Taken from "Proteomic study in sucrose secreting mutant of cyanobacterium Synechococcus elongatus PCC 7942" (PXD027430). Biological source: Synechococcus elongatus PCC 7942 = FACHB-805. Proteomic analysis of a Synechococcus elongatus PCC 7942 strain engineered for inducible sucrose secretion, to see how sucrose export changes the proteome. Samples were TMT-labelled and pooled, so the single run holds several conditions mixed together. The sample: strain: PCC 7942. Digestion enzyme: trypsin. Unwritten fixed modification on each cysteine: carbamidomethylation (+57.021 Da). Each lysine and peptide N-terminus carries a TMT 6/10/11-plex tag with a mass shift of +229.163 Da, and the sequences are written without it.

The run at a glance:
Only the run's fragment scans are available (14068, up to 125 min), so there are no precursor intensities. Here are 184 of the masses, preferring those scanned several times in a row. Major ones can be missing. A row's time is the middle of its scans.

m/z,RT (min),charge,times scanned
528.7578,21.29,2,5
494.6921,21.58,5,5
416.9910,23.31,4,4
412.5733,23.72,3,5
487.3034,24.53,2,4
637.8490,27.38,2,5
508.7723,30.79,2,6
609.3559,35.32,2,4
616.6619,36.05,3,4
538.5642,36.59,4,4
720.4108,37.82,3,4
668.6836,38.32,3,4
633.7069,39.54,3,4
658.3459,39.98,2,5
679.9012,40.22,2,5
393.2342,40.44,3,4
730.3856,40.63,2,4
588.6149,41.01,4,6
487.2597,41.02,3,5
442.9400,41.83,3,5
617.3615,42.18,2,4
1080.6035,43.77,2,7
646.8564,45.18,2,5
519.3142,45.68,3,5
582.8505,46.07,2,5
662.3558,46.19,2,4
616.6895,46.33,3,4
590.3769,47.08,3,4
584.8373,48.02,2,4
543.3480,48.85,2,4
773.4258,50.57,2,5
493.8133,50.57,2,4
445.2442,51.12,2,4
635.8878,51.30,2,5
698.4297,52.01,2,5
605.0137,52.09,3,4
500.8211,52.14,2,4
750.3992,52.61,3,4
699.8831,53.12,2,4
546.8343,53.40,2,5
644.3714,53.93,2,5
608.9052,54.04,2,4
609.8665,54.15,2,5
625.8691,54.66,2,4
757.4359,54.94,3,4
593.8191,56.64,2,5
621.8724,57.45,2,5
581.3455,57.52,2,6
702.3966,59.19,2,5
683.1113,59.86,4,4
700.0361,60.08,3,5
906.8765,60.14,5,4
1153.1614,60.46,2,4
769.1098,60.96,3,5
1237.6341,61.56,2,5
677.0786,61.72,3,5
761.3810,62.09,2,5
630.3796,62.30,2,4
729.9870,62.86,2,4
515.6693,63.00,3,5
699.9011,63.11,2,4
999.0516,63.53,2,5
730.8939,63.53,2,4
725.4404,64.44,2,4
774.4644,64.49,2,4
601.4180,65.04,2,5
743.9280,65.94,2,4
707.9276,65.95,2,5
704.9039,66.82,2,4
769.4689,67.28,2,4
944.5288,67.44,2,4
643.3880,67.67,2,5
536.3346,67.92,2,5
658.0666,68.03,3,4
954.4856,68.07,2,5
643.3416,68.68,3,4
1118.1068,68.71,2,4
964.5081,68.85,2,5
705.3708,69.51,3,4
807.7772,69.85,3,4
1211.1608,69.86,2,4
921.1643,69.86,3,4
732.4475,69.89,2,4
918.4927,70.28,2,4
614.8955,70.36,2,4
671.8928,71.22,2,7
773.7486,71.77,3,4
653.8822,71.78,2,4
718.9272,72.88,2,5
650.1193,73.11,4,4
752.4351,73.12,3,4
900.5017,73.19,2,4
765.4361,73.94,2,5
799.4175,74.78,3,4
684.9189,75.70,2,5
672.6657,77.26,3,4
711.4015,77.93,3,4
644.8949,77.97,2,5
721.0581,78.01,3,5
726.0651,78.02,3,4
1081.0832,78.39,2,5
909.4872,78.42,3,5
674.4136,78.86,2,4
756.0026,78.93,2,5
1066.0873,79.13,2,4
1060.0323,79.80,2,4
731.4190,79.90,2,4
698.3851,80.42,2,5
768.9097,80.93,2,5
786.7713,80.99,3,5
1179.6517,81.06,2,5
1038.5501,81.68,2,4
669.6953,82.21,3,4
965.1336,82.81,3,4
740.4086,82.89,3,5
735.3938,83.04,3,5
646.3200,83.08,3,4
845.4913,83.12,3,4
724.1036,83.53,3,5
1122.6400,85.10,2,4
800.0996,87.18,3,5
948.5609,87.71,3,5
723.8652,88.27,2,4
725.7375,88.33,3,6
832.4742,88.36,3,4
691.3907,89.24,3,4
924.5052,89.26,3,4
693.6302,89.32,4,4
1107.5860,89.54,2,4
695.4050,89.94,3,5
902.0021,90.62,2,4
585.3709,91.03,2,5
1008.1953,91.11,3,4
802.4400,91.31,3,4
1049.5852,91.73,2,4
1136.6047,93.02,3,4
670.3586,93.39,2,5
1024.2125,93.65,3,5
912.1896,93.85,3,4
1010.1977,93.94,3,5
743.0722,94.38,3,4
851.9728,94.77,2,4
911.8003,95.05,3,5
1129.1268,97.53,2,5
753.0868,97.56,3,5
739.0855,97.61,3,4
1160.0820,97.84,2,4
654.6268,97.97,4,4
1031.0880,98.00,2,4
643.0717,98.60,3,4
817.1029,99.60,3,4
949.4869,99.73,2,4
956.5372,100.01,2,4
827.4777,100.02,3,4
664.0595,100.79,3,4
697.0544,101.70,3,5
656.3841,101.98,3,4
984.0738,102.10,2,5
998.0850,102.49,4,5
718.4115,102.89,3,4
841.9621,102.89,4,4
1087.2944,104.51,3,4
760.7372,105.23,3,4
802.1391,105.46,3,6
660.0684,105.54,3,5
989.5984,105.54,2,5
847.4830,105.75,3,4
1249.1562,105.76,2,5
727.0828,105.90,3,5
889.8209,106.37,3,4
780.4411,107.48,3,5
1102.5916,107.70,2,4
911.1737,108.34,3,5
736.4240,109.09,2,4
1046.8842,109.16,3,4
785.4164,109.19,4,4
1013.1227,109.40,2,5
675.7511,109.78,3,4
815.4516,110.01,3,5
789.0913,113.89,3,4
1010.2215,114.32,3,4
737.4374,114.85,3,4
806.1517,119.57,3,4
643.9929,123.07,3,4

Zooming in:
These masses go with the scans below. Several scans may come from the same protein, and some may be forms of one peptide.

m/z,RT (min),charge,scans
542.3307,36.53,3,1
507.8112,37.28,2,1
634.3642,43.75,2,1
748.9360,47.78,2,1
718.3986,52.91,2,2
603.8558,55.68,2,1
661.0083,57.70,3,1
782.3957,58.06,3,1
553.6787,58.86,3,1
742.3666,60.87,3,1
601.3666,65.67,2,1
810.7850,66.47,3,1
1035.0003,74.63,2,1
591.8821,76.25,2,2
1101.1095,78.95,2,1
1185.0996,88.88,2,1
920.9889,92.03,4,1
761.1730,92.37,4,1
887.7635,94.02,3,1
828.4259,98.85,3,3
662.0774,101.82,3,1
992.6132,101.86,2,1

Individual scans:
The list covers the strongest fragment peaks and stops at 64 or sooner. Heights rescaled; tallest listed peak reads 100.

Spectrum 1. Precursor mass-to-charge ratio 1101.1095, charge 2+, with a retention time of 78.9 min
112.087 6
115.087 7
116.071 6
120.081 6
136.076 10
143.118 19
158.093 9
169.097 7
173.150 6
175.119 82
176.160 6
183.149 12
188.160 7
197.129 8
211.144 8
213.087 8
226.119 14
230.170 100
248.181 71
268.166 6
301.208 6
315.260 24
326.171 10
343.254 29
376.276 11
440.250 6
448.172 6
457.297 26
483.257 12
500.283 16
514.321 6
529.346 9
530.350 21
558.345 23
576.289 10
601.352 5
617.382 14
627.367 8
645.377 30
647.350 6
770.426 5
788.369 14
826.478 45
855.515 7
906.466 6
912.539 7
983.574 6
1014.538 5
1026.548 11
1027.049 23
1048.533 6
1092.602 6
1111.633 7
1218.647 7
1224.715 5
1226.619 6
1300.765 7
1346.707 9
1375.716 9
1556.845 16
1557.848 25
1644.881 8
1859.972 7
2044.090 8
Peaks accounted for: 175.119 is y1 +R | 500.283 is y4 +PID | 647.350 is y5 +F | 906.466 is y8 +GTT | 1218.647 is y12 | 1346.707 is y14 +GA | 1556.845 is y16 +PL | 343.254 is b1 +L | 457.297 is b2 +N | 558.345 is b3 +T | 645.377 is b4 +S | 855.515 is b6 +PL | 912.539 is b7 +G | 983.574 is b8 +A | 1111.633 is b10 +GA | 1224.715 is b11 +L | 158.093 is y1-NH3 | 483.257 is y4-NH3 | 627.367 is b4-H2O | 315.260 is a1 | 530.350 is a3 | 617.382 is a4 | 1092.602 is prec-NH3^2 | 183.149 is int PL-CO | 211.144 is int PL | 268.166 is int PLG | 326.171 is int PID | 112.087 is R-NH3 immonium | 120.081 is F immonium | 230.170 is intact tag | 1557.848 is y16 M+1
Ranking:
  LNTSPLGAGALAGTTFPIDR (prob. 99%)
Protein: Argininosuccinate lyase (argH, Q8GIS1)

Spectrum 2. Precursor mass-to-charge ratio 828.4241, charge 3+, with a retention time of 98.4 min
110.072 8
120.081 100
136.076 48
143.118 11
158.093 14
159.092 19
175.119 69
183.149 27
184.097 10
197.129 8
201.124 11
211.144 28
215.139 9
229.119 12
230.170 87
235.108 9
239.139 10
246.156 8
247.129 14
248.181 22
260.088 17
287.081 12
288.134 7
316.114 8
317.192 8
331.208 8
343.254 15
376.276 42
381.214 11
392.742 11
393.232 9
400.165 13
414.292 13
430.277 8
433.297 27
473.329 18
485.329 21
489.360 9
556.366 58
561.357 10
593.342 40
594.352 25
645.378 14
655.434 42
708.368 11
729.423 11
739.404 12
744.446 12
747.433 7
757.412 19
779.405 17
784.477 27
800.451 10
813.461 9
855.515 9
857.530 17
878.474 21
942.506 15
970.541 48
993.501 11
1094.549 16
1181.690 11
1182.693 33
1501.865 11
Peaks accounted for: 175.119 is y1 +R | 246.156 is y2 +A | 317.192 is y3 +A | 430.277 is y4 +L | 593.342 is y5 +Y | 708.368 is y6 +D | 779.405 is y7 +A | 878.474 is y8 +V | 993.501 is y9 +D | 1094.549 is y10 +T | 343.254 is b1 +L | 414.292 is b2 +A | 485.329 is b3 +A | 556.366 is b4 +A | 655.434 is b5 +V | 784.477 is b6 +E | 855.515 is b7 +A | 970.541 is b8 +D | 158.093 is y1-NH3 | 201.124 is int VE-CO | 229.119 is int VE | 235.108 is int FS | 316.114 is int EAD | 120.081 is F immonium | 136.076 is Y immonium | 230.170 is intact tag
Ranking:
  LAAAVEADFSNATDVADYLAAR (prob. 99%)
Protein: Argininosuccinate lyase (argH, Q8GIS1)

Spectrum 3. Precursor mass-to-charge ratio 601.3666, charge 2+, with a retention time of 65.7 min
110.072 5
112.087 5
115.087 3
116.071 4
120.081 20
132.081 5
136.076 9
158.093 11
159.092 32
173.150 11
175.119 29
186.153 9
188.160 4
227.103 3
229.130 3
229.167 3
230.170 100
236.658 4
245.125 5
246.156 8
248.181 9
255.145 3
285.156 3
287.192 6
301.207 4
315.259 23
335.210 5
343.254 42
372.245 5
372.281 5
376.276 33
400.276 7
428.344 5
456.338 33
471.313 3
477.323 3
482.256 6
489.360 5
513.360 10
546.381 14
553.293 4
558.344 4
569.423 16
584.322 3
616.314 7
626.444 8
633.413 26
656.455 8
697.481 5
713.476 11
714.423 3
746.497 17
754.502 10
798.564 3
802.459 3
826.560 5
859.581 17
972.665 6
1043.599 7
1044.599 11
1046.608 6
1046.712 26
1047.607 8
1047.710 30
Peaks accounted for: 175.119 is y1 +R | 802.459 is y7 | 287.192 is b1 +G | 400.276 is b2 +I | 513.360 is b3 +L | 626.444 is b4 +L | 697.481 is b5 +A | 754.502 is b6 +G | 158.093 is y1-NH3 | 245.125 is y2-NH3 | 372.281 is a2 | 112.087 is R-NH3 immonium | 159.092 is W immonium | 230.170 is intact tag
Ranking:
  GILLAGWSR (prob. 99%)
Protein: Glycosyltransferase family 28 N-terminal domain-containing protein (Synpcc7942_2034, Q31LK5)

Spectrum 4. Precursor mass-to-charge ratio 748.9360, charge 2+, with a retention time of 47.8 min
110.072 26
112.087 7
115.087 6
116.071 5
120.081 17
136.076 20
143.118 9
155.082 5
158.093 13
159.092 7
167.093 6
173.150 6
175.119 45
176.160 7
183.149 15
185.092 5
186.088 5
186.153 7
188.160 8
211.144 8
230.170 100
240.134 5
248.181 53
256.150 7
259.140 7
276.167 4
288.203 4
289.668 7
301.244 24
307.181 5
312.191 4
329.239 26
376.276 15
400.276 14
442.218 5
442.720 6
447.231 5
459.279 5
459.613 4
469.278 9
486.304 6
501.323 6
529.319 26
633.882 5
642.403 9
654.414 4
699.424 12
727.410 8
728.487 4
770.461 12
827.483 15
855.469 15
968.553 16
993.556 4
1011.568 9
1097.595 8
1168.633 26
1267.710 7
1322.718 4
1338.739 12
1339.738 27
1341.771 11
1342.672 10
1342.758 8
Peaks accounted for: 175.119 is y1 +R | 276.167 is y2 +T | 486.304 is y4 +PI | 727.410 is y7 +GPS | 855.469 is y9 +GA | 968.553 is y10 +L | 1097.595 is y11 +E | 1168.633 is y12 +A | 329.239 is b1 +V | 400.276 is b2 +A | 529.319 is b3 +E | 642.403 is b4 +L | 699.424 is b5 +G | 770.461 is b6 +A | 827.483 is b7 +G | 1011.568 is b9 +PS | 158.093 is y1-NH3 | 259.140 is y2-NH3 | 469.278 is y4-NH3 | 993.556 is b9-H2O | 301.244 is a1 | 501.323 is a3 | 186.088 is int GAG | 312.191 is int PIT | 112.087 is R-NH3 immonium | 230.170 is intact tag
Ranking:
  VAELGAGPSPITR (prob. 99%)
Protein: Glycosyltransferase family 28 N-terminal domain-containing protein (Synpcc7942_2034, Q31LK5)

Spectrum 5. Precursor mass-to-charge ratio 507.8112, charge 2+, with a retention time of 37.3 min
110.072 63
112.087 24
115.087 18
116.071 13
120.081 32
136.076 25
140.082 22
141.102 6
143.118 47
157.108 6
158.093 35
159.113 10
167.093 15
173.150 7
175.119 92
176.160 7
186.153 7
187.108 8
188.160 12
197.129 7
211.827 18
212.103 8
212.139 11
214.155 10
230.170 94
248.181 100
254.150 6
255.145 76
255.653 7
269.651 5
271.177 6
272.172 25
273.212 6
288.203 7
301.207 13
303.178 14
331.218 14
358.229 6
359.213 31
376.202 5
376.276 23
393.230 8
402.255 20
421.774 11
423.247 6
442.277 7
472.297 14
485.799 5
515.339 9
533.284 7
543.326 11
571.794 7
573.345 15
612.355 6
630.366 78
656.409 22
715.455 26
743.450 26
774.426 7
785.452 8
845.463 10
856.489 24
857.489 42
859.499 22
Peaks accounted for: 175.119 is y1 +R | 272.172 is y2 +P | 442.277 is y4 +GL | 543.326 is y5 +T | 656.409 is y6 +L | 359.213 is b1 +E | 472.297 is b2 +L | 573.345 is b3 +T | 630.366 is b4 +G | 743.450 is b5 +L | 157.108 is y1-H2O | 158.093 is y1-NH3 | 255.145 is y2-NH3 | 612.355 is b4-H2O | 331.218 is a1 | 715.455 is a5 | 112.087 is R-NH3 immonium | 230.170 is intact tag
Ranking:
  ELTGLPR (prob. 99%)
Protein: Uncharacterized protein (Synpcc7942_0318, Q31RG9)

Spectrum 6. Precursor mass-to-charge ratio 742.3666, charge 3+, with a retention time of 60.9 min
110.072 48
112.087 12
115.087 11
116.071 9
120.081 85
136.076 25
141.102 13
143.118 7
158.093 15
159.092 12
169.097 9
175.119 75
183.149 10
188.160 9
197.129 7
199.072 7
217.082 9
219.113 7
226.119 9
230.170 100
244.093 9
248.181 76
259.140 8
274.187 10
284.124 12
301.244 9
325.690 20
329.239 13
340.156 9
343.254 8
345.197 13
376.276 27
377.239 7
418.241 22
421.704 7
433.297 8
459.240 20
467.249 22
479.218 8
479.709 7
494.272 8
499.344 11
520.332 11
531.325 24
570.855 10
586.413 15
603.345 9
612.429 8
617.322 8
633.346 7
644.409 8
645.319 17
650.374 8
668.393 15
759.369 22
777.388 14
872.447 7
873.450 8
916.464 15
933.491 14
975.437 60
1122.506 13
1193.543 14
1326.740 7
Peaks accounted for: 175.119 is y1 +R | 650.374 is y5 | 325.690 is y5^2 | 933.491 is y8 +PAD | 467.249 is y8^2 | 345.197 is b1 +D | 459.240 is b2 +N | 645.319 is b3 +W | 759.369 is b4 +N | 975.437 is b6 +TD | 1122.506 is b7 +F | 1193.543 is b8 +A | 158.093 is y1-NH3 | 633.346 is y5-NH3 | 916.464 is y8-NH3 | 617.322 is a3 | 284.124 is int PAD | 112.087 is R-NH3 immonium | 120.081 is F immonium | 159.092 is W immonium | 230.170 is intact tag
Ranking:
  DNWNTDFAVPADATFRR (prob. 99%)
Protein: Uncharacterized protein (Synpcc7942_0318, Q31RG9)

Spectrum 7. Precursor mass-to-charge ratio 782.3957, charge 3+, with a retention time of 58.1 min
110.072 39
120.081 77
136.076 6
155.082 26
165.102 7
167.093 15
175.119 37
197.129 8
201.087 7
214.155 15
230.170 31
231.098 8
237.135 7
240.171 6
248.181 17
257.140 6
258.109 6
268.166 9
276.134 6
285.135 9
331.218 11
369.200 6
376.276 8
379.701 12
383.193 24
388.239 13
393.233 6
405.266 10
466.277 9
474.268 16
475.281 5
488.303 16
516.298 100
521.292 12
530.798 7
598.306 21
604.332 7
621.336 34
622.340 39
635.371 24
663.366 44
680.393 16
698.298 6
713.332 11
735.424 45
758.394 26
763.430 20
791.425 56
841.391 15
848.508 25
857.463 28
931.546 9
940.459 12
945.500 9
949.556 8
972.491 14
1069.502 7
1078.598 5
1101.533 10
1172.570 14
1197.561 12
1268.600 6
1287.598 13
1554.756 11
Peaks accounted for: 175.119 is y1 +R | 474.268 is y4 +AVE | 621.336 is y5 +F | 758.394 is y6 +H | 379.701 is y6^2 | 857.463 is y7 +V | 972.491 is y8 +D | 1101.533 is y9 +E | 1172.570 is y10 +A | 1287.598 is y11 +D | 1554.756 is y14 +PGL | 331.218 is b1 +T | 388.239 is b2 +G | 516.298 is b3 +Q | 663.366 is b4 +F | 791.425 is b5 +Q | 945.500 is b7 +PG | 488.303 is a3 | 635.371 is a4 | 763.430 is a5 | 155.082 is int PG | 201.087 is int AE | 237.135 is int VH | 257.140 is int HF-CO | 268.166 is int PGL | 276.134 is int QF | 285.135 is int HF | 383.193 is int PGLD | 110.072 is H immonium | 120.081 is F immonium | 230.170 is intact tag
Ranking:
  TGQFQPGLDAEDVHFAVER (prob. 99%)
Protein: Argininosuccinate lyase (argH, Q8GIS1)

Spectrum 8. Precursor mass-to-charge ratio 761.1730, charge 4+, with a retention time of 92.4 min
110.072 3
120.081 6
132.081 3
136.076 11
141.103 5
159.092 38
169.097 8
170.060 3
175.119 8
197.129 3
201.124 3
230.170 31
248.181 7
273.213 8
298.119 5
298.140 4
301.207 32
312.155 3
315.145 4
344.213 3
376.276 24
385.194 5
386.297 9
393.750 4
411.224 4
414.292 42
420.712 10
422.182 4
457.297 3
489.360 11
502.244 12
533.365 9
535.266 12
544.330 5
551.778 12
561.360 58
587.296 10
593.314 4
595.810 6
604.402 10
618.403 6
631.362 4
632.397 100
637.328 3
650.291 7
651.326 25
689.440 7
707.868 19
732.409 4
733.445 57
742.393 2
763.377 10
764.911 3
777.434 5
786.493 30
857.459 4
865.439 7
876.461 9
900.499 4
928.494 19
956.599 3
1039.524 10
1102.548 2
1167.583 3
Peaks accounted for: 376.276 is y1 +K | 489.360 is y2 +L | 618.403 is y3 +E | 689.440 is y4 +A | 786.493 is y5 +P | 393.750 is y5^2 | 956.599 is y7 +GI | 385.194 is b7^2 | 420.712 is b8^2 +A | 502.244 is b9^2 +Y | 1102.548 is b10 +V | 551.778 is b10^2 | 587.296 is b11^2 +A | 651.326 is b12^2 +Q | 707.868 is b13^2 +L | 865.439 is b16^2 +LSD | 298.140 is int PAE | 411.224 is int IPAE | 110.072 is H immonium | 136.076 is Y immonium | 230.170 is intact tag
Ranking:
  GSGGGSHAYVAQLLSDLTAAGIPAELK (prob. 99%)
Protein: Methyltransferase type 11 domain-containing protein (Synpcc7942_2033, Q31LK6)

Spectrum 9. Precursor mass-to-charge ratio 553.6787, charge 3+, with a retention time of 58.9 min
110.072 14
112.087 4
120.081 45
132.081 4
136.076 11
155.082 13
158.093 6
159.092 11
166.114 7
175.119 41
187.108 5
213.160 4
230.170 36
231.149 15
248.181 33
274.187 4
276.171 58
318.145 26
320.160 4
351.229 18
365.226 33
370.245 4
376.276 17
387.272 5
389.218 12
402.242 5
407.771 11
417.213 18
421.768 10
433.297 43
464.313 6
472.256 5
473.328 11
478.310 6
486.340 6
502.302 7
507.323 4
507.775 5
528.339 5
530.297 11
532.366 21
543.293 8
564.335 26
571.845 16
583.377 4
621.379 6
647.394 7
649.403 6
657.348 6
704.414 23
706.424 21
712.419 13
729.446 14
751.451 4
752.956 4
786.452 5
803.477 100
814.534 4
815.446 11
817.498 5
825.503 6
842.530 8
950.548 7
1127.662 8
Peaks accounted for: 376.276 is y1 +K | 433.297 is y2 +G | 532.366 is y3 +V | 647.394 is y4 +D | 704.414 is y5 +G | 817.498 is y6 +L | 729.446 is b4 | 365.226 is b4^2 | 842.530 is b5 +L | 421.768 is b5^2 | 478.310 is b6^2 +L | 1127.662 is b8 +GD | 564.335 is b8^2 | 583.377 is b3-NH3 | 712.419 is b4-NH3 | 825.503 is b5-NH3 | 814.534 is a5 | 112.087 is R-NH3 immonium | 230.170 is intact tag
Ranking:
  RLTELLGDVGK (prob. 99%)
Protein: Argininosuccinate lyase (argH, Q8GIS1)

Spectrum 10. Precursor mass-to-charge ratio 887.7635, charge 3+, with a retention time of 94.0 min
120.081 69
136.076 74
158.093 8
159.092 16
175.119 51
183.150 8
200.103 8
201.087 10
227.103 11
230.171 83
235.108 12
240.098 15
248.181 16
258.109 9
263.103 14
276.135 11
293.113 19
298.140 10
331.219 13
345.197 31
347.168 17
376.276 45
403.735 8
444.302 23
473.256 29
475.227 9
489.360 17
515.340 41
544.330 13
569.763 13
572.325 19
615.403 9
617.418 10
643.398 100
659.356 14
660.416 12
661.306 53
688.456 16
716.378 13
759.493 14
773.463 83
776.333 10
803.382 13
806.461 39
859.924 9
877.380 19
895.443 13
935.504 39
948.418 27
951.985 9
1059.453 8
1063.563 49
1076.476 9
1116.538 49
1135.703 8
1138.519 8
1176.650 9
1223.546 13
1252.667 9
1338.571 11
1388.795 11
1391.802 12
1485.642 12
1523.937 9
Peaks accounted for: 175.119 is y1 +R | 347.168 is y3 +GD | 475.227 is y4 +Q | 661.306 is y5 +W | 776.333 is y6 +D | 877.380 is y7 +T | 948.418 is y8 +A | 1076.476 is y9 +Q | 1223.546 is y10 +F | 1338.571 is y11 +D | 1485.642 is y12 +F | 331.219 is b1 +T | 444.302 is b2 +L | 515.340 is b3 +A | 643.398 is b4 +Q | 806.461 is b5 +Y | 935.504 is b6 +E | 1063.563 is b7 +Q | 1176.650 is b8 +I | 158.093 is y1-NH3 | 1059.453 is y9-NH3 | 615.403 is a4 | 200.103 is int AQ | 235.108 is int FD-CO | 240.098 is int EQ-H2O | 258.109 is int EQ | 263.103 is int FD | 276.135 is int FQ | 293.113 is int YE | 120.081 is F immonium | 136.076 is Y immonium | 159.092 is W immonium | 230.171 is intact tag
Ranking:
  TLAQYEQIFDFQATDWQGDR (prob. 99%)
Protein: Methyltransferase type 11 domain-containing protein (Synpcc7942_2033, Q31LK6)

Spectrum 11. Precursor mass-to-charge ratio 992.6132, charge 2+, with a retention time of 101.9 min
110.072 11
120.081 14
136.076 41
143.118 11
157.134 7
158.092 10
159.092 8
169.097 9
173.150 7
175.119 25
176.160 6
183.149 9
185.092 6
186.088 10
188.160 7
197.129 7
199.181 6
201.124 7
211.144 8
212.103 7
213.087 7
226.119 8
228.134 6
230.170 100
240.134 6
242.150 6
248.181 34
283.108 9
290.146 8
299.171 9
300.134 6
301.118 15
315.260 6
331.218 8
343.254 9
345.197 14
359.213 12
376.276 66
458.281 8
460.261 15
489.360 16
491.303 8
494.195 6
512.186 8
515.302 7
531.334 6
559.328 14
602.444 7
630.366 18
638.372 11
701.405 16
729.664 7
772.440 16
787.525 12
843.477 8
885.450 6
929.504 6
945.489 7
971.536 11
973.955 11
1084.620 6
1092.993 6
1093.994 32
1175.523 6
Peaks accounted for: 376.276 is y1 +K | 489.360 is y2 +L | 602.444 is y3 +I | 787.525 is y5 +GQ | 359.213 is b1 +E | 460.261 is b2 +T | 559.328 is b3 +V | 630.366 is b4 +A | 701.405 is b5 +A | 772.440 is b6 +A | 843.477 is b7 +A | 971.536 is b8 +Q | 1084.620 is b9 +L | 331.218 is a1 | 531.334 is a3 | 242.150 is int VAA | 299.171 is int LGQ | 230.170 is intact tag
Ranking:
  ETVAAAAQLLGQILK (prob. 99%)
Protein: Glycosyltransferase family 28 N-terminal domain-containing protein (Synpcc7942_2034, Q31LK5)

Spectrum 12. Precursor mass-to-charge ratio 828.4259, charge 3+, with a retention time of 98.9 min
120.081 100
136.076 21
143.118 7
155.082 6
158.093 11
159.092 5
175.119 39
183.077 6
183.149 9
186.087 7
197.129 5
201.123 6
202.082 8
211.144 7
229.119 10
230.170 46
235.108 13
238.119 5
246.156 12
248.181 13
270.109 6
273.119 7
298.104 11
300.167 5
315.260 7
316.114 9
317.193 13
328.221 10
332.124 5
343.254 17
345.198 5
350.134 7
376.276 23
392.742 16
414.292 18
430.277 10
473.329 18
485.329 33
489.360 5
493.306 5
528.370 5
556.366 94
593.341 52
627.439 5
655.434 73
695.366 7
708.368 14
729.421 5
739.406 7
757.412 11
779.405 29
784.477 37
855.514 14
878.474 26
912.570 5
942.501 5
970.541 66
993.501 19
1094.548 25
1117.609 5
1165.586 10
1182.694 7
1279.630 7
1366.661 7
Same precursor as scan 2 and at about the same time. Shared peaks include that scan's y3, y4, y5, y6, y7, y8, y9 and y10.
Peaks accounted for: 175.119 is y1 +R | 246.156 is y2 +A | 317.193 is y3 +A | 430.277 is y4 +L | 593.341 is y5 +Y | 708.368 is y6 +D | 779.405 is y7 +A | 878.474 is y8 +V | 993.501 is y9 +D | 1094.548 is y10 +T | 1165.586 is y11 +A | 1279.630 is y12 +N | 1366.661 is y13 +S | 343.254 is b1 +L | 414.292 is b2 +A | 485.329 is b3 +A | 556.366 is b4 +A | 655.434 is b5 +V | 784.477 is b6 +E | 855.514 is b7 +A | 970.541 is b8 +D | 1117.609 is b9 +F | 158.093 is y1-NH3 | 300.167 is y3-NH3 | 315.260 is a1 | 528.370 is a4 | 627.439 is a5 | 186.087 is int NA | 201.123 is int VE-CO | 202.082 is int SN | 229.119 is int VE | 235.108 is int FS | 273.119 is int SNA | 298.104 is int EAD-H2O | 316.114 is int EAD | 332.124 is int DFS-H2O | 350.134 is int DFS | 120.081 is F immonium | 136.076 is Y immonium | 230.170 is intact tag
Ranking:
  LAAAVEADFSNATDVADYLAAR (prob. 99%)
Protein: Argininosuccinate lyase (argH, Q8GIS1)

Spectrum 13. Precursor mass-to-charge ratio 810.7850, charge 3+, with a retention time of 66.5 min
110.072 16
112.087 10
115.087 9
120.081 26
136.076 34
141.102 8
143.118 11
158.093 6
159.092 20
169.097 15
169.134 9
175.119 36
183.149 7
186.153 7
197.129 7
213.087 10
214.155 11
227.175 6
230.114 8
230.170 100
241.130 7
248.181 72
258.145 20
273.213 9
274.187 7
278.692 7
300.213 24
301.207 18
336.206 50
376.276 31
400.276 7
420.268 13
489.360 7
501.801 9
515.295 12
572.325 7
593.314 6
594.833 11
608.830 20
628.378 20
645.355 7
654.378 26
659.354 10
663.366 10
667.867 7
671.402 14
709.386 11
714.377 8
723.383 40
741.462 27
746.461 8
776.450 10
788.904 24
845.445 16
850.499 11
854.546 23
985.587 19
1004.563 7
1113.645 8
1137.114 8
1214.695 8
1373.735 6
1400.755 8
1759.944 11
Peaks accounted for: 258.145 is y3 +PAA | 515.295 is y5 +TR | 628.378 is y6 +L | 741.462 is y7 +L | 854.546 is y8 +L | 985.587 is y9 +M | 1113.645 is y10 +Q | 1214.695 is y11 +T | 1400.755 is y13 +GE | 1759.944 is y16 +PVY | 301.207 is b1 +A | 400.276 is b2 +V | 278.692 is b3^2 +R | 671.402 is b4 +D | 336.206 is b4^2 | 608.830 is b9^2 | 659.354 is b10^2 +T | 723.383 is b11^2 +Q | 788.904 is b12^2 +M | 845.445 is b13^2 +L | 663.366 is y12-H2O^2 | 654.378 is b4-NH3 | 850.499 is b6-NH3 | 714.377 is b11-H2O^2 | 273.213 is a1 | 141.102 is int PA-CO | 169.097 is int PA | 169.134 is int PV-CO | 197.129 is int PV | 213.087 is int DP | 227.175 is int LL | 230.114 is int TQ | 112.087 is R-NH3 immonium | 136.076 is Y immonium | 230.170 is intact tag
Ranking:
  AVRDPVYGETQMLLLTRPAA (prob. 99%)
Protein: Methyltransferase type 11 domain-containing protein (Synpcc7942_2033, Q31LK6)

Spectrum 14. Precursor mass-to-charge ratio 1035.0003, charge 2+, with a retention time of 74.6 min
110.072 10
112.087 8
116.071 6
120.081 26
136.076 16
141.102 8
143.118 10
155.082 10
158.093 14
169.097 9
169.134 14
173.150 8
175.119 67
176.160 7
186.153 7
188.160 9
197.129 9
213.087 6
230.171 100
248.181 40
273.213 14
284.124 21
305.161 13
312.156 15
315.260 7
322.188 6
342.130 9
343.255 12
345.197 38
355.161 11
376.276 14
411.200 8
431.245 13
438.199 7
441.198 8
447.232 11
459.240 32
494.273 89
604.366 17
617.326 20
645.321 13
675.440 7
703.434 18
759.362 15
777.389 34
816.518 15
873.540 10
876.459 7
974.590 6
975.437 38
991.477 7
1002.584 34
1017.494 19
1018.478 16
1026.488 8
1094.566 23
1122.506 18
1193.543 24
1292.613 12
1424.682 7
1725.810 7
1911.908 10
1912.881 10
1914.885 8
Relative to scan 6, this peptide measures about 156.09 Da lighter. The peaks in common include that scan's b1, b2, b3, b4, b6, b7, b8 and y1. Moved by the same mass: that scan's y5 to 494.273 (y4 here), y8 to 777.389 (y7 here).
Peaks accounted for: 175.119 is y1 +R | 322.188 is y2 +F | 494.273 is y4 +AT | 777.389 is y7 +PAD | 876.459 is y8 +V | 1094.566 is y10 +FA | 1424.682 is y13 +NTD | 345.197 is b1 +D | 459.240 is b2 +N | 645.321 is b3 +W | 759.362 is b4 +N | 975.437 is b6 +TD | 1122.506 is b7 +F | 1193.543 is b8 +A | 1292.613 is b9 +V | 158.093 is y1-NH3 | 305.161 is y2-NH3 | 431.245 is a2 | 617.326 is a3 | 1026.488 is prec-NH3^2 | 141.102 is int PA-CO | 169.097 is int PA | 169.134 is int VP-CO | 197.129 is int VP | 284.124 is int PAD | 355.161 is int PADA | 112.087 is R-NH3 immonium | 120.081 is F immonium | 230.171 is intact tag
Ranking:
  DNWNTDFAVPADATFR (prob. 99%)
Protein: Uncharacterized protein (Synpcc7942_0318, Q31RG9)

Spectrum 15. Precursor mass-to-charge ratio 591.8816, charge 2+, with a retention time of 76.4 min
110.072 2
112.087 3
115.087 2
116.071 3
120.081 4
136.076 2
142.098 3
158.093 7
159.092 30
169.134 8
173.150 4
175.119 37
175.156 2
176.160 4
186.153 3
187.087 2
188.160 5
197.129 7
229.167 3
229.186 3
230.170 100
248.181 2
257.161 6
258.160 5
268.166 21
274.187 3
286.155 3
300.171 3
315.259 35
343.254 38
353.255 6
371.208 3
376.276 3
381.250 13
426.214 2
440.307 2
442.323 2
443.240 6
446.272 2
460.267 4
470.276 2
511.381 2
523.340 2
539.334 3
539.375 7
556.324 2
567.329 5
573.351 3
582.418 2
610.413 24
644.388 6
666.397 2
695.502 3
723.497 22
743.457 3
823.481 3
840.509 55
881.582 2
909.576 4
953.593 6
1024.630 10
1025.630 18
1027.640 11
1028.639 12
Peaks accounted for: 175.119 is y1 +R | 274.187 is y2 +V | 460.267 is y3 +W | 573.351 is y4 +L | 644.388 is y5 +A | 743.457 is y6 +V | 840.509 is y7 +P | 343.254 is b1 +L | 440.307 is b2 +P | 539.375 is b3 +V | 610.413 is b4 +A | 723.497 is b5 +L | 909.576 is b6 +W | 158.093 is y1-NH3 | 257.161 is y2-NH3 | 443.240 is y3-NH3 | 556.324 is y4-NH3 | 823.481 is y7-NH3 | 315.259 is a1 | 511.381 is a3 | 582.418 is a4 | 695.502 is a5 | 881.582 is a6 | 169.134 is int PV-CO | 197.129 is int PV | 258.160 is int WV-CO | 268.166 is int PVA | 286.155 is int WV | 300.171 is int LW | 371.208 is int ALW | 381.250 is int PVAL | 470.276 is int VALW | 567.329 is int PVALW | 666.397 is int PVALWV | 112.087 is R-NH3 immonium | 159.092 is W immonium | 230.170 is intact tag
Ranking:
  LPVALWVR (prob. 99%)
Protein: Uncharacterized protein (Synpcc7942_0617, Q31QM0)

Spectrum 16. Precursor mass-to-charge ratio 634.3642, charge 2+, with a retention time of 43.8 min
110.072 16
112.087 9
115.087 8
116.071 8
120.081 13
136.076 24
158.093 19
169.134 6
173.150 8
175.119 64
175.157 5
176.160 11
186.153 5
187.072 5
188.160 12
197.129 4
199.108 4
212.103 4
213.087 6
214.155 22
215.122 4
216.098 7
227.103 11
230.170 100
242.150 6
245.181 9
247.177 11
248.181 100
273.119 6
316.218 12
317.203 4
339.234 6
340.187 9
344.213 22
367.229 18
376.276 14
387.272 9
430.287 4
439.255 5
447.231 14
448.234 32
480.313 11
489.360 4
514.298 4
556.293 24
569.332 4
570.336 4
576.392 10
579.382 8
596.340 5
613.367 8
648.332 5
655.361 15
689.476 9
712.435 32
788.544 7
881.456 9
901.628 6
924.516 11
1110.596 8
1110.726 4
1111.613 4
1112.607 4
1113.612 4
Peaks accounted for: 175.119 is y1 +R | 387.272 is y3 +LV | 613.367 is y5 +PE | 712.435 is y6 +V | 924.516 is y8 +PD | 344.213 is b1 +N | 556.293 is b3 +PD | 655.361 is b4 +V | 881.456 is b6 +PE | 158.093 is y1-NH3 | 596.340 is y5-NH3 | 316.218 is a1 | 340.187 is int PEL | 439.255 is int VPEL | 112.087 is R-NH3 immonium | 230.170 is intact tag
Ranking:
  NPDVPELVR (prob. 99%)
Protein: Argininosuccinate lyase (argH, Q8GIS1)
Likely interfering peptide: HLVLSLK, 2+, precursor 634.43. Ions: 376.276 is y1 | 480.313 is b2 | 489.360 is y2 | 576.392 is y3 | 579.382 is b3 | 689.476 is y4 | 788.544 is y5 | 901.628 is y6

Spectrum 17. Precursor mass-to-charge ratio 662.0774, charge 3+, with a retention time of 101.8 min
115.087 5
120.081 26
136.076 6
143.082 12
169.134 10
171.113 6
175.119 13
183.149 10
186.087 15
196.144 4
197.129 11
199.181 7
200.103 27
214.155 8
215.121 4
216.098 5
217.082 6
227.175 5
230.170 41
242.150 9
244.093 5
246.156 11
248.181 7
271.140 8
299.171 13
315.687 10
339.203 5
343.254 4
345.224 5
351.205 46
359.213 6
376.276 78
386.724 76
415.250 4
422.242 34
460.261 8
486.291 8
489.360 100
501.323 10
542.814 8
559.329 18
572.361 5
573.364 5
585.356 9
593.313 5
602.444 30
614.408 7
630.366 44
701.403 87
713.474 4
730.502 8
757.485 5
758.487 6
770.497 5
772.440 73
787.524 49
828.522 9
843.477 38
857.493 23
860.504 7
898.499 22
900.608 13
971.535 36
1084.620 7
The same neutral mass as scan 11, at another charge and at about the same time. Recurring here: that scan's b6, b7, b8, b9, y1, y2, y3 and y5.
Peaks accounted for: 376.276 is y1 +K | 489.360 is y2 +L | 602.444 is y3 +I | 730.502 is y4 +Q | 787.524 is y5 +G | 900.608 is y6 +L | 359.213 is b1 +E | 460.261 is b2 +T | 559.329 is b3 +V | 630.366 is b4 +A | 701.403 is b5 +A | 772.440 is b6 +A | 843.477 is b7 +A | 971.535 is b8 +Q | 1084.620 is b9 +L | 713.474 is y4-NH3 | 770.497 is y5-NH3 | 115.087 is int AA-CO | 143.082 is int AA | 171.113 is int VA | 186.087 is int GQ | 199.181 is int LL-CO | 200.103 is int AQ | 214.155 is int QL-CO | 227.175 is int LL | 242.150 is int QL | 271.140 is int AAQ | 299.171 is int LGQ | 230.170 is intact tag
Ranking:
  ETVAAAAQLLGQILK (prob. 99%)
Protein: Glycosyltransferase family 28 N-terminal domain-containing protein (Synpcc7942_2034, Q31LK5)

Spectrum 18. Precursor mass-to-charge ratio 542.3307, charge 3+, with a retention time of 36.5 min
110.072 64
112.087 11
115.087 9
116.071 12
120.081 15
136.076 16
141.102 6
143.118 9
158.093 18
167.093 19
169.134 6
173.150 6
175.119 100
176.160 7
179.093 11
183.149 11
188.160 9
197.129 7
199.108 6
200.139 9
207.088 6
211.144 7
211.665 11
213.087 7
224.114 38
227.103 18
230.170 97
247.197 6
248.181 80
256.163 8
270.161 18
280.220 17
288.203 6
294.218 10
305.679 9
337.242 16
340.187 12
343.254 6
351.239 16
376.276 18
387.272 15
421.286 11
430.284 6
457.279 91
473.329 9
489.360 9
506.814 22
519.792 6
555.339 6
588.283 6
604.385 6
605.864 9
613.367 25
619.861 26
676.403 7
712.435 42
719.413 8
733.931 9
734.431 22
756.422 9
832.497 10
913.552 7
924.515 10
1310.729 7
Relative to scan 16, this peptide measures about 357.26 Da heavier. The peaks in common include that scan's y1, y3, y5, y6 and y8. Moved by the same mass: scan 16's b3 to 913.552 (b4 here).
Peaks accounted for: 175.119 is y1 +R | 387.272 is y3 +LV | 613.367 is y5 +PE | 712.435 is y6 +V | 924.515 is y8 +PD | 294.218 is b1^2 +K | 351.239 is b2^2 +N | 913.552 is b4 +PD | 457.279 is b4^2 | 506.814 is b5^2 +V | 555.339 is b6^2 +P | 619.861 is b7^2 +E | 676.403 is b8^2 +L | 158.093 is y1-NH3 | 340.187 is int PEL | 112.087 is R-NH3 immonium | 230.170 is intact tag
Ranking:
  KNPDVPELVR (prob. 99%)
Protein: Argininosuccinate lyase (argH, Q8GIS1)

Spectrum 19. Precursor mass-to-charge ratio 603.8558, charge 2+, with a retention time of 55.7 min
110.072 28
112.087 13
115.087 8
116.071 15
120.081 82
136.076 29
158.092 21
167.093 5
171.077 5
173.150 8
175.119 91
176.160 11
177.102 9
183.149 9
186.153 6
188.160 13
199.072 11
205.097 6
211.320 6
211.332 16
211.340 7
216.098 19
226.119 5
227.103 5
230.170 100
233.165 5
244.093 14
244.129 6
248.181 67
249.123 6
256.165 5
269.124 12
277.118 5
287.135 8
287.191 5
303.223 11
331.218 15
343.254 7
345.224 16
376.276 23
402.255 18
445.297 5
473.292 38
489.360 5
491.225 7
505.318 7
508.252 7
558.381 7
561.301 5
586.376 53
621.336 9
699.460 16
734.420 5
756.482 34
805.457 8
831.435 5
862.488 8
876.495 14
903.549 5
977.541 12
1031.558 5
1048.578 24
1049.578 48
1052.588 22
Peaks accounted for: 175.119 is y1 +R | 508.252 is y4 +GFE | 621.336 is y5 +L | 734.420 is y6 +L | 805.457 is y7 +A | 876.495 is y8 +A | 331.218 is b1 +T | 402.255 is b2 +A | 473.292 is b3 +A | 586.376 is b4 +L | 699.460 is b5 +L | 756.482 is b6 +G | 903.549 is b7 +F | 158.092 is y1-NH3 | 287.135 is y2-NH3 | 491.225 is y4-NH3 | 303.223 is a1 | 445.297 is a3 | 558.381 is a4 | 177.102 is int GF-CO | 205.097 is int GF | 249.123 is int FE-CO | 256.165 is int AAL | 277.118 is int FE | 112.087 is R-NH3 immonium | 120.081 is F immonium | 230.170 is intact tag
Ranking:
  TAALLGFER (prob. 99%)
Protein: Argininosuccinate lyase (argH, Q8GIS1)

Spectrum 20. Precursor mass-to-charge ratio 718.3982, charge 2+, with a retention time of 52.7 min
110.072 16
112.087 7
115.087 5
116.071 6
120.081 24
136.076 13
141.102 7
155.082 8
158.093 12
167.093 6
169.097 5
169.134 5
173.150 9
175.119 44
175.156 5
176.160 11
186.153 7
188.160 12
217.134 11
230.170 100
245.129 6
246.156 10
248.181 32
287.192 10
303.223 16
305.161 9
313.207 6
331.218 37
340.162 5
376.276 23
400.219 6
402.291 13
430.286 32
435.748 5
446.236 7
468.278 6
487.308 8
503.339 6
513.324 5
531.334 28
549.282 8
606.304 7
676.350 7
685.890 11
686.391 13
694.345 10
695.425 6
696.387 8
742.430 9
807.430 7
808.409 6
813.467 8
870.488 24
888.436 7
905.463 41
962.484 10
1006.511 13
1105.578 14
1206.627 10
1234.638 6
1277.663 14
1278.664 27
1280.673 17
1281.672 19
Peaks accounted for: 175.119 is y1 +R | 808.409 is y8 | 905.463 is y9 +P | 1006.511 is y10 +T | 1105.578 is y11 +V | 331.218 is b1 +T | 430.286 is b2 +V | 531.334 is b3 +T | 742.430 is b6 +PGG | 813.467 is b7 +A | 870.488 is b8 +G | 158.093 is y1-NH3 | 305.161 is y2-NH3 | 549.282 is y4-NH3 | 606.304 is y5-NH3 | 888.436 is y9-NH3 | 513.324 is b3-H2O | 303.223 is a1 | 402.291 is a2 | 503.339 is a3 | 155.082 is int PG | 217.134 is int PF-CO | 245.129 is int PF | 340.162 is int PGGAG | 112.087 is R-NH3 immonium | 120.081 is F immonium | 230.170 is intact tag
Ranking:
  TVTPGGAGPFFR (prob. 99%)
Protein: Uncharacterized protein (Synpcc7942_0318, Q31RG9)

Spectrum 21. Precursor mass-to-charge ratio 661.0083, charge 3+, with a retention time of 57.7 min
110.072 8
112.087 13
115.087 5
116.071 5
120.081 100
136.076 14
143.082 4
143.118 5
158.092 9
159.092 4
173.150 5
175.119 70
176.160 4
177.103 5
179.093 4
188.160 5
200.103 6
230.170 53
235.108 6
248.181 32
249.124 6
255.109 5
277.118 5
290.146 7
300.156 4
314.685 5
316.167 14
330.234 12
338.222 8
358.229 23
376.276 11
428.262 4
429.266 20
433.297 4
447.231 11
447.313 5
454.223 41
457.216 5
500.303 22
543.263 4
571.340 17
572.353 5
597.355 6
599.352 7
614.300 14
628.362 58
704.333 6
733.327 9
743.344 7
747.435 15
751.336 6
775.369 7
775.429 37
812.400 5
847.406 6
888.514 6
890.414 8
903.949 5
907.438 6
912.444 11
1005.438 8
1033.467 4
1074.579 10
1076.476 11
Peaks accounted for: 175.119 is y1 +R | 290.146 is y2 +D | 316.167 is y5^2 +ANR | 907.438 is y7 +FE | 454.223 is y7^2 | 812.400 is y15^2 | 358.229 is b1 +Q | 429.266 is b2 +A | 500.303 is b3 +A | 571.340 is b4 +A | 628.362 is b5 +G | 775.429 is b6 +F | 888.514 is b7 +L | 1074.579 is b9 +AD | 903.949 is b15^2 | 158.092 is y1-NH3 | 543.263 is y4-NH3 | 614.300 is y5-NH3 | 743.344 is y6-NH3 | 890.414 is y7-NH3 | 1005.438 is y8-NH3 | 1076.476 is y9-NH3 | 330.234 is a1 | 747.435 is a6 | 115.087 is int AA-CO | 143.082 is int AA | 200.103 is int AAG | 249.124 is int FE-CO | 277.118 is int FE | 300.156 is int LAD | 457.216 is int ANRD | 112.087 is R-NH3 immonium | 120.081 is F immonium | 230.170 is intact tag
Ranking:
  QAAAGFLADFEANRDR (prob. 99%)
Protein: Methyltransferase type 11 domain-containing protein (Synpcc7942_2033, Q31LK6)

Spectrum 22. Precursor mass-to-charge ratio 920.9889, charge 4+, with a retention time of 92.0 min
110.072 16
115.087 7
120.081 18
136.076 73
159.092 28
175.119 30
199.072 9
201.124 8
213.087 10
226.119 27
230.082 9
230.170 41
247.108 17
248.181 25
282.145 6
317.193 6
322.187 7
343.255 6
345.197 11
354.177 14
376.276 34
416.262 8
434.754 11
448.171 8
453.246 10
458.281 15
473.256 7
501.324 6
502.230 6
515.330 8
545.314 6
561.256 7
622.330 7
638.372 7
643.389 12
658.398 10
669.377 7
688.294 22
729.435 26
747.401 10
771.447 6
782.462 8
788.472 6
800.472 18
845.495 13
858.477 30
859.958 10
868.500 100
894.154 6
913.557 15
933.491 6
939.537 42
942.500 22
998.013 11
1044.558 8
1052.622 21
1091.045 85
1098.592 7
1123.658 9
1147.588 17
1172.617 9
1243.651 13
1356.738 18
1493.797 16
Peaks accounted for: 175.119 is y1 +R | 317.193 is y3 +AA | 416.262 is y4 +V | 515.330 is y5 +V | 643.389 is y6 +Q | 771.447 is y7 +Q | 868.500 is y8 +P | 434.754 is y8^2 | 939.537 is y9 +A | 1052.622 is y10 +I | 1123.658 is y11 +A | 345.197 is b1 +D | 458.281 is b2 +L | 545.314 is b3 +S | 658.398 is b4 +L | 729.435 is b5 +A | 858.477 is b6 +E | 1044.558 is b7 +W | 1172.617 is b8 +Q | 1243.651 is b9 +A | 1356.738 is b10 +L | 1493.797 is b11 +H | 747.401 is b11^2 | 859.958 is b13^2 +PQ | 933.491 is b14^2 +F | 998.013 is b15^2 +E | 1091.045 is b17^2 +AD | 1147.588 is b18^2 +I | 201.124 is int LS | 226.119 is int PQ | 322.187 is int ALH | 354.177 is int PQQ | 453.246 is int PQQV | 502.230 is int PQFE | 688.294 is int PQFEAD | 110.072 is H immonium | 120.081 is F immonium | 136.076 is Y immonium | 159.092 is W immonium | 230.170 is intact tag
Ranking:
  DLSLAEWQALHPQFEADIYTAIAPQQVVAAR (prob. 99%)
Protein: Argininosuccinate lyase (argH, Q8GIS1)

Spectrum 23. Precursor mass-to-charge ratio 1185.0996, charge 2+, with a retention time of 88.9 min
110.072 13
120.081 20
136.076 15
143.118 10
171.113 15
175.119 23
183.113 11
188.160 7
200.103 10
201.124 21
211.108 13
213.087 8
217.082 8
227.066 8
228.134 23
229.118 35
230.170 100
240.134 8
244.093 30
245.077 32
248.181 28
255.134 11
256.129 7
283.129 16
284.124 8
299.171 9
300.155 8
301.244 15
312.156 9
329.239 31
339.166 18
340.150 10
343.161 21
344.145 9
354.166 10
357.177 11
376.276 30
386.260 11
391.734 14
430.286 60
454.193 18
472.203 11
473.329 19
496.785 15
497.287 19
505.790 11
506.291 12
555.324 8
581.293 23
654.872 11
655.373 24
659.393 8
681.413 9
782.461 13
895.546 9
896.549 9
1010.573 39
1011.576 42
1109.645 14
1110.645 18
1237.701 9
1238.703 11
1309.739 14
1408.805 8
Peaks accounted for: 329.239 is b1 +V | 430.286 is b2 +T | 681.413 is b5 +PPG | 782.461 is b6 +T | 895.546 is b7 +L | 1010.573 is b8 +D | 1109.645 is b9 +V | 1237.701 is b10 +Q | 245.077 is y2-H2O | 301.244 is a1 | 256.129 is int PGT | 299.171 is int VQA | 300.155 is int AVE | 339.166 is int EVQ-H2O | 343.161 is int DVQ | 344.145 is int DLD | 357.177 is int EVQ | 472.203 is int EVQD | 581.293 is int PPGTLD | 230.170 is intact tag | 896.549 is b7 M+1 | 1011.576 is b8 M+1 | 1110.645 is b9 M+1 | 1238.703 is b10 M+1
Ranking:
  VTPPGTLDVQAVEVQDLDED (prob. 90%)
Protein: Uncharacterized protein (Synpcc7942_2125, Q31LB4)

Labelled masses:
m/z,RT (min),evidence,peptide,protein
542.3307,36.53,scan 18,KNPDVPELVR,argH
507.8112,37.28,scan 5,ELTGLPR,Uncharacterized protein (Q31RG9)
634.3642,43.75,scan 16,NPDVPELVR,argH
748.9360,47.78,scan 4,VAELGAGPSPITR,Glycosyltransferase family 28 N-terminal domain-containing protein (Q31LK5)
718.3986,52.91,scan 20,TVTPGGAGPFFR,Uncharacterized protein (Q31RG9)
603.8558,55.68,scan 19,TAALLGFER,argH
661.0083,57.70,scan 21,QAAAGFLADFEANRDR,Methyltransferase type 11 domain-containing protein (Q31LK6)
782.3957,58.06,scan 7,TGQFQPGLDAEDVHFAVER,argH
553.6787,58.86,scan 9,RLTELLGDVGK,argH
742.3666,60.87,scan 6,DNWNTDFAVPADATFRR,Uncharacterized protein (Q31RG9)
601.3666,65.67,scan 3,GILLAGWSR,Glycosyltransferase family 28 N-terminal domain-containing protein (Q31LK5)
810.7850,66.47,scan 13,AVRDPVYGETQMLLLTRPAA,Methyltransferase type 11 domain-containing protein (Q31LK6)
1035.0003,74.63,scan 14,DNWNTDFAVPADATFR,Uncharacterized protein (Q31RG9)
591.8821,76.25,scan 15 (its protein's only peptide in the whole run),LPVALWVR,Uncharacterized protein (Q31QM0) (rests on one peptide)
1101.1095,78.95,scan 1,LNTSPLGAGALAGTTFPIDR,argH
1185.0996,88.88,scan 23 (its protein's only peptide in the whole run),VTPPGTLDVQAVEVQDLDED,Uncharacterized protein (Q31LB4) (rests on one peptide)
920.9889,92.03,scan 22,DLSLAEWQALHPQFEADIYTAIAPQQVVAAR,argH
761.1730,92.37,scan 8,GSGGGSHAYVAQLLSDLTAAGIPAELK,Methyltransferase type 11 domain-containing protein (Q31LK6)
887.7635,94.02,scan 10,TLAQYEQIFDFQATDWQGDR,Methyltransferase type 11 domain-containing protein (Q31LK6)
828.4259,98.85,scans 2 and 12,LAAAVEADFSNATDVADYLAAR,argH
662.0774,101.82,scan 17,ETVAAAAQLLGQILK,Glycosyltransferase family 28 N-terminal domain-containing protein (Q31LK5)
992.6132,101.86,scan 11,ETVAAAAQLLGQILK,Glycosyltransferase family 28 N-terminal domain-containing protein (Q31LK5)

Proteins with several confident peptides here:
- Scans 1, 2, 7, 9, 12, 16, 18, 19 and 22: 8 peptides of Argininosuccinate lyase (argH, Q8GIS1). These scans cover residues 77-106, 195-214, 217-225, 289-298, 362-383 and 410-440 of its 466 residues.
- Scans 3, 4, 11 and 17: 3 peptides of Glycosyltransferase family 28 N-terminal domain-containing protein (Synpcc7942_2034, Q31LK5). These scans cover residues 70-84, 274-282 and 345-357 of its 412 residues.
- Scans 5, 6, 14 and 20: 4 peptides of Uncharacterized protein (Synpcc7942_0318, Q31RG9). These scans cover residues 43-71 and 115-121 of its 151 residues.
- Scans 8, 10, 13 and 21: 4 peptides of Methyltransferase type 11 domain-containing protein (Synpcc7942_2033, Q31LK6). These scans cover residues 15-34, 108-123 and 184-230 of its 230 residues.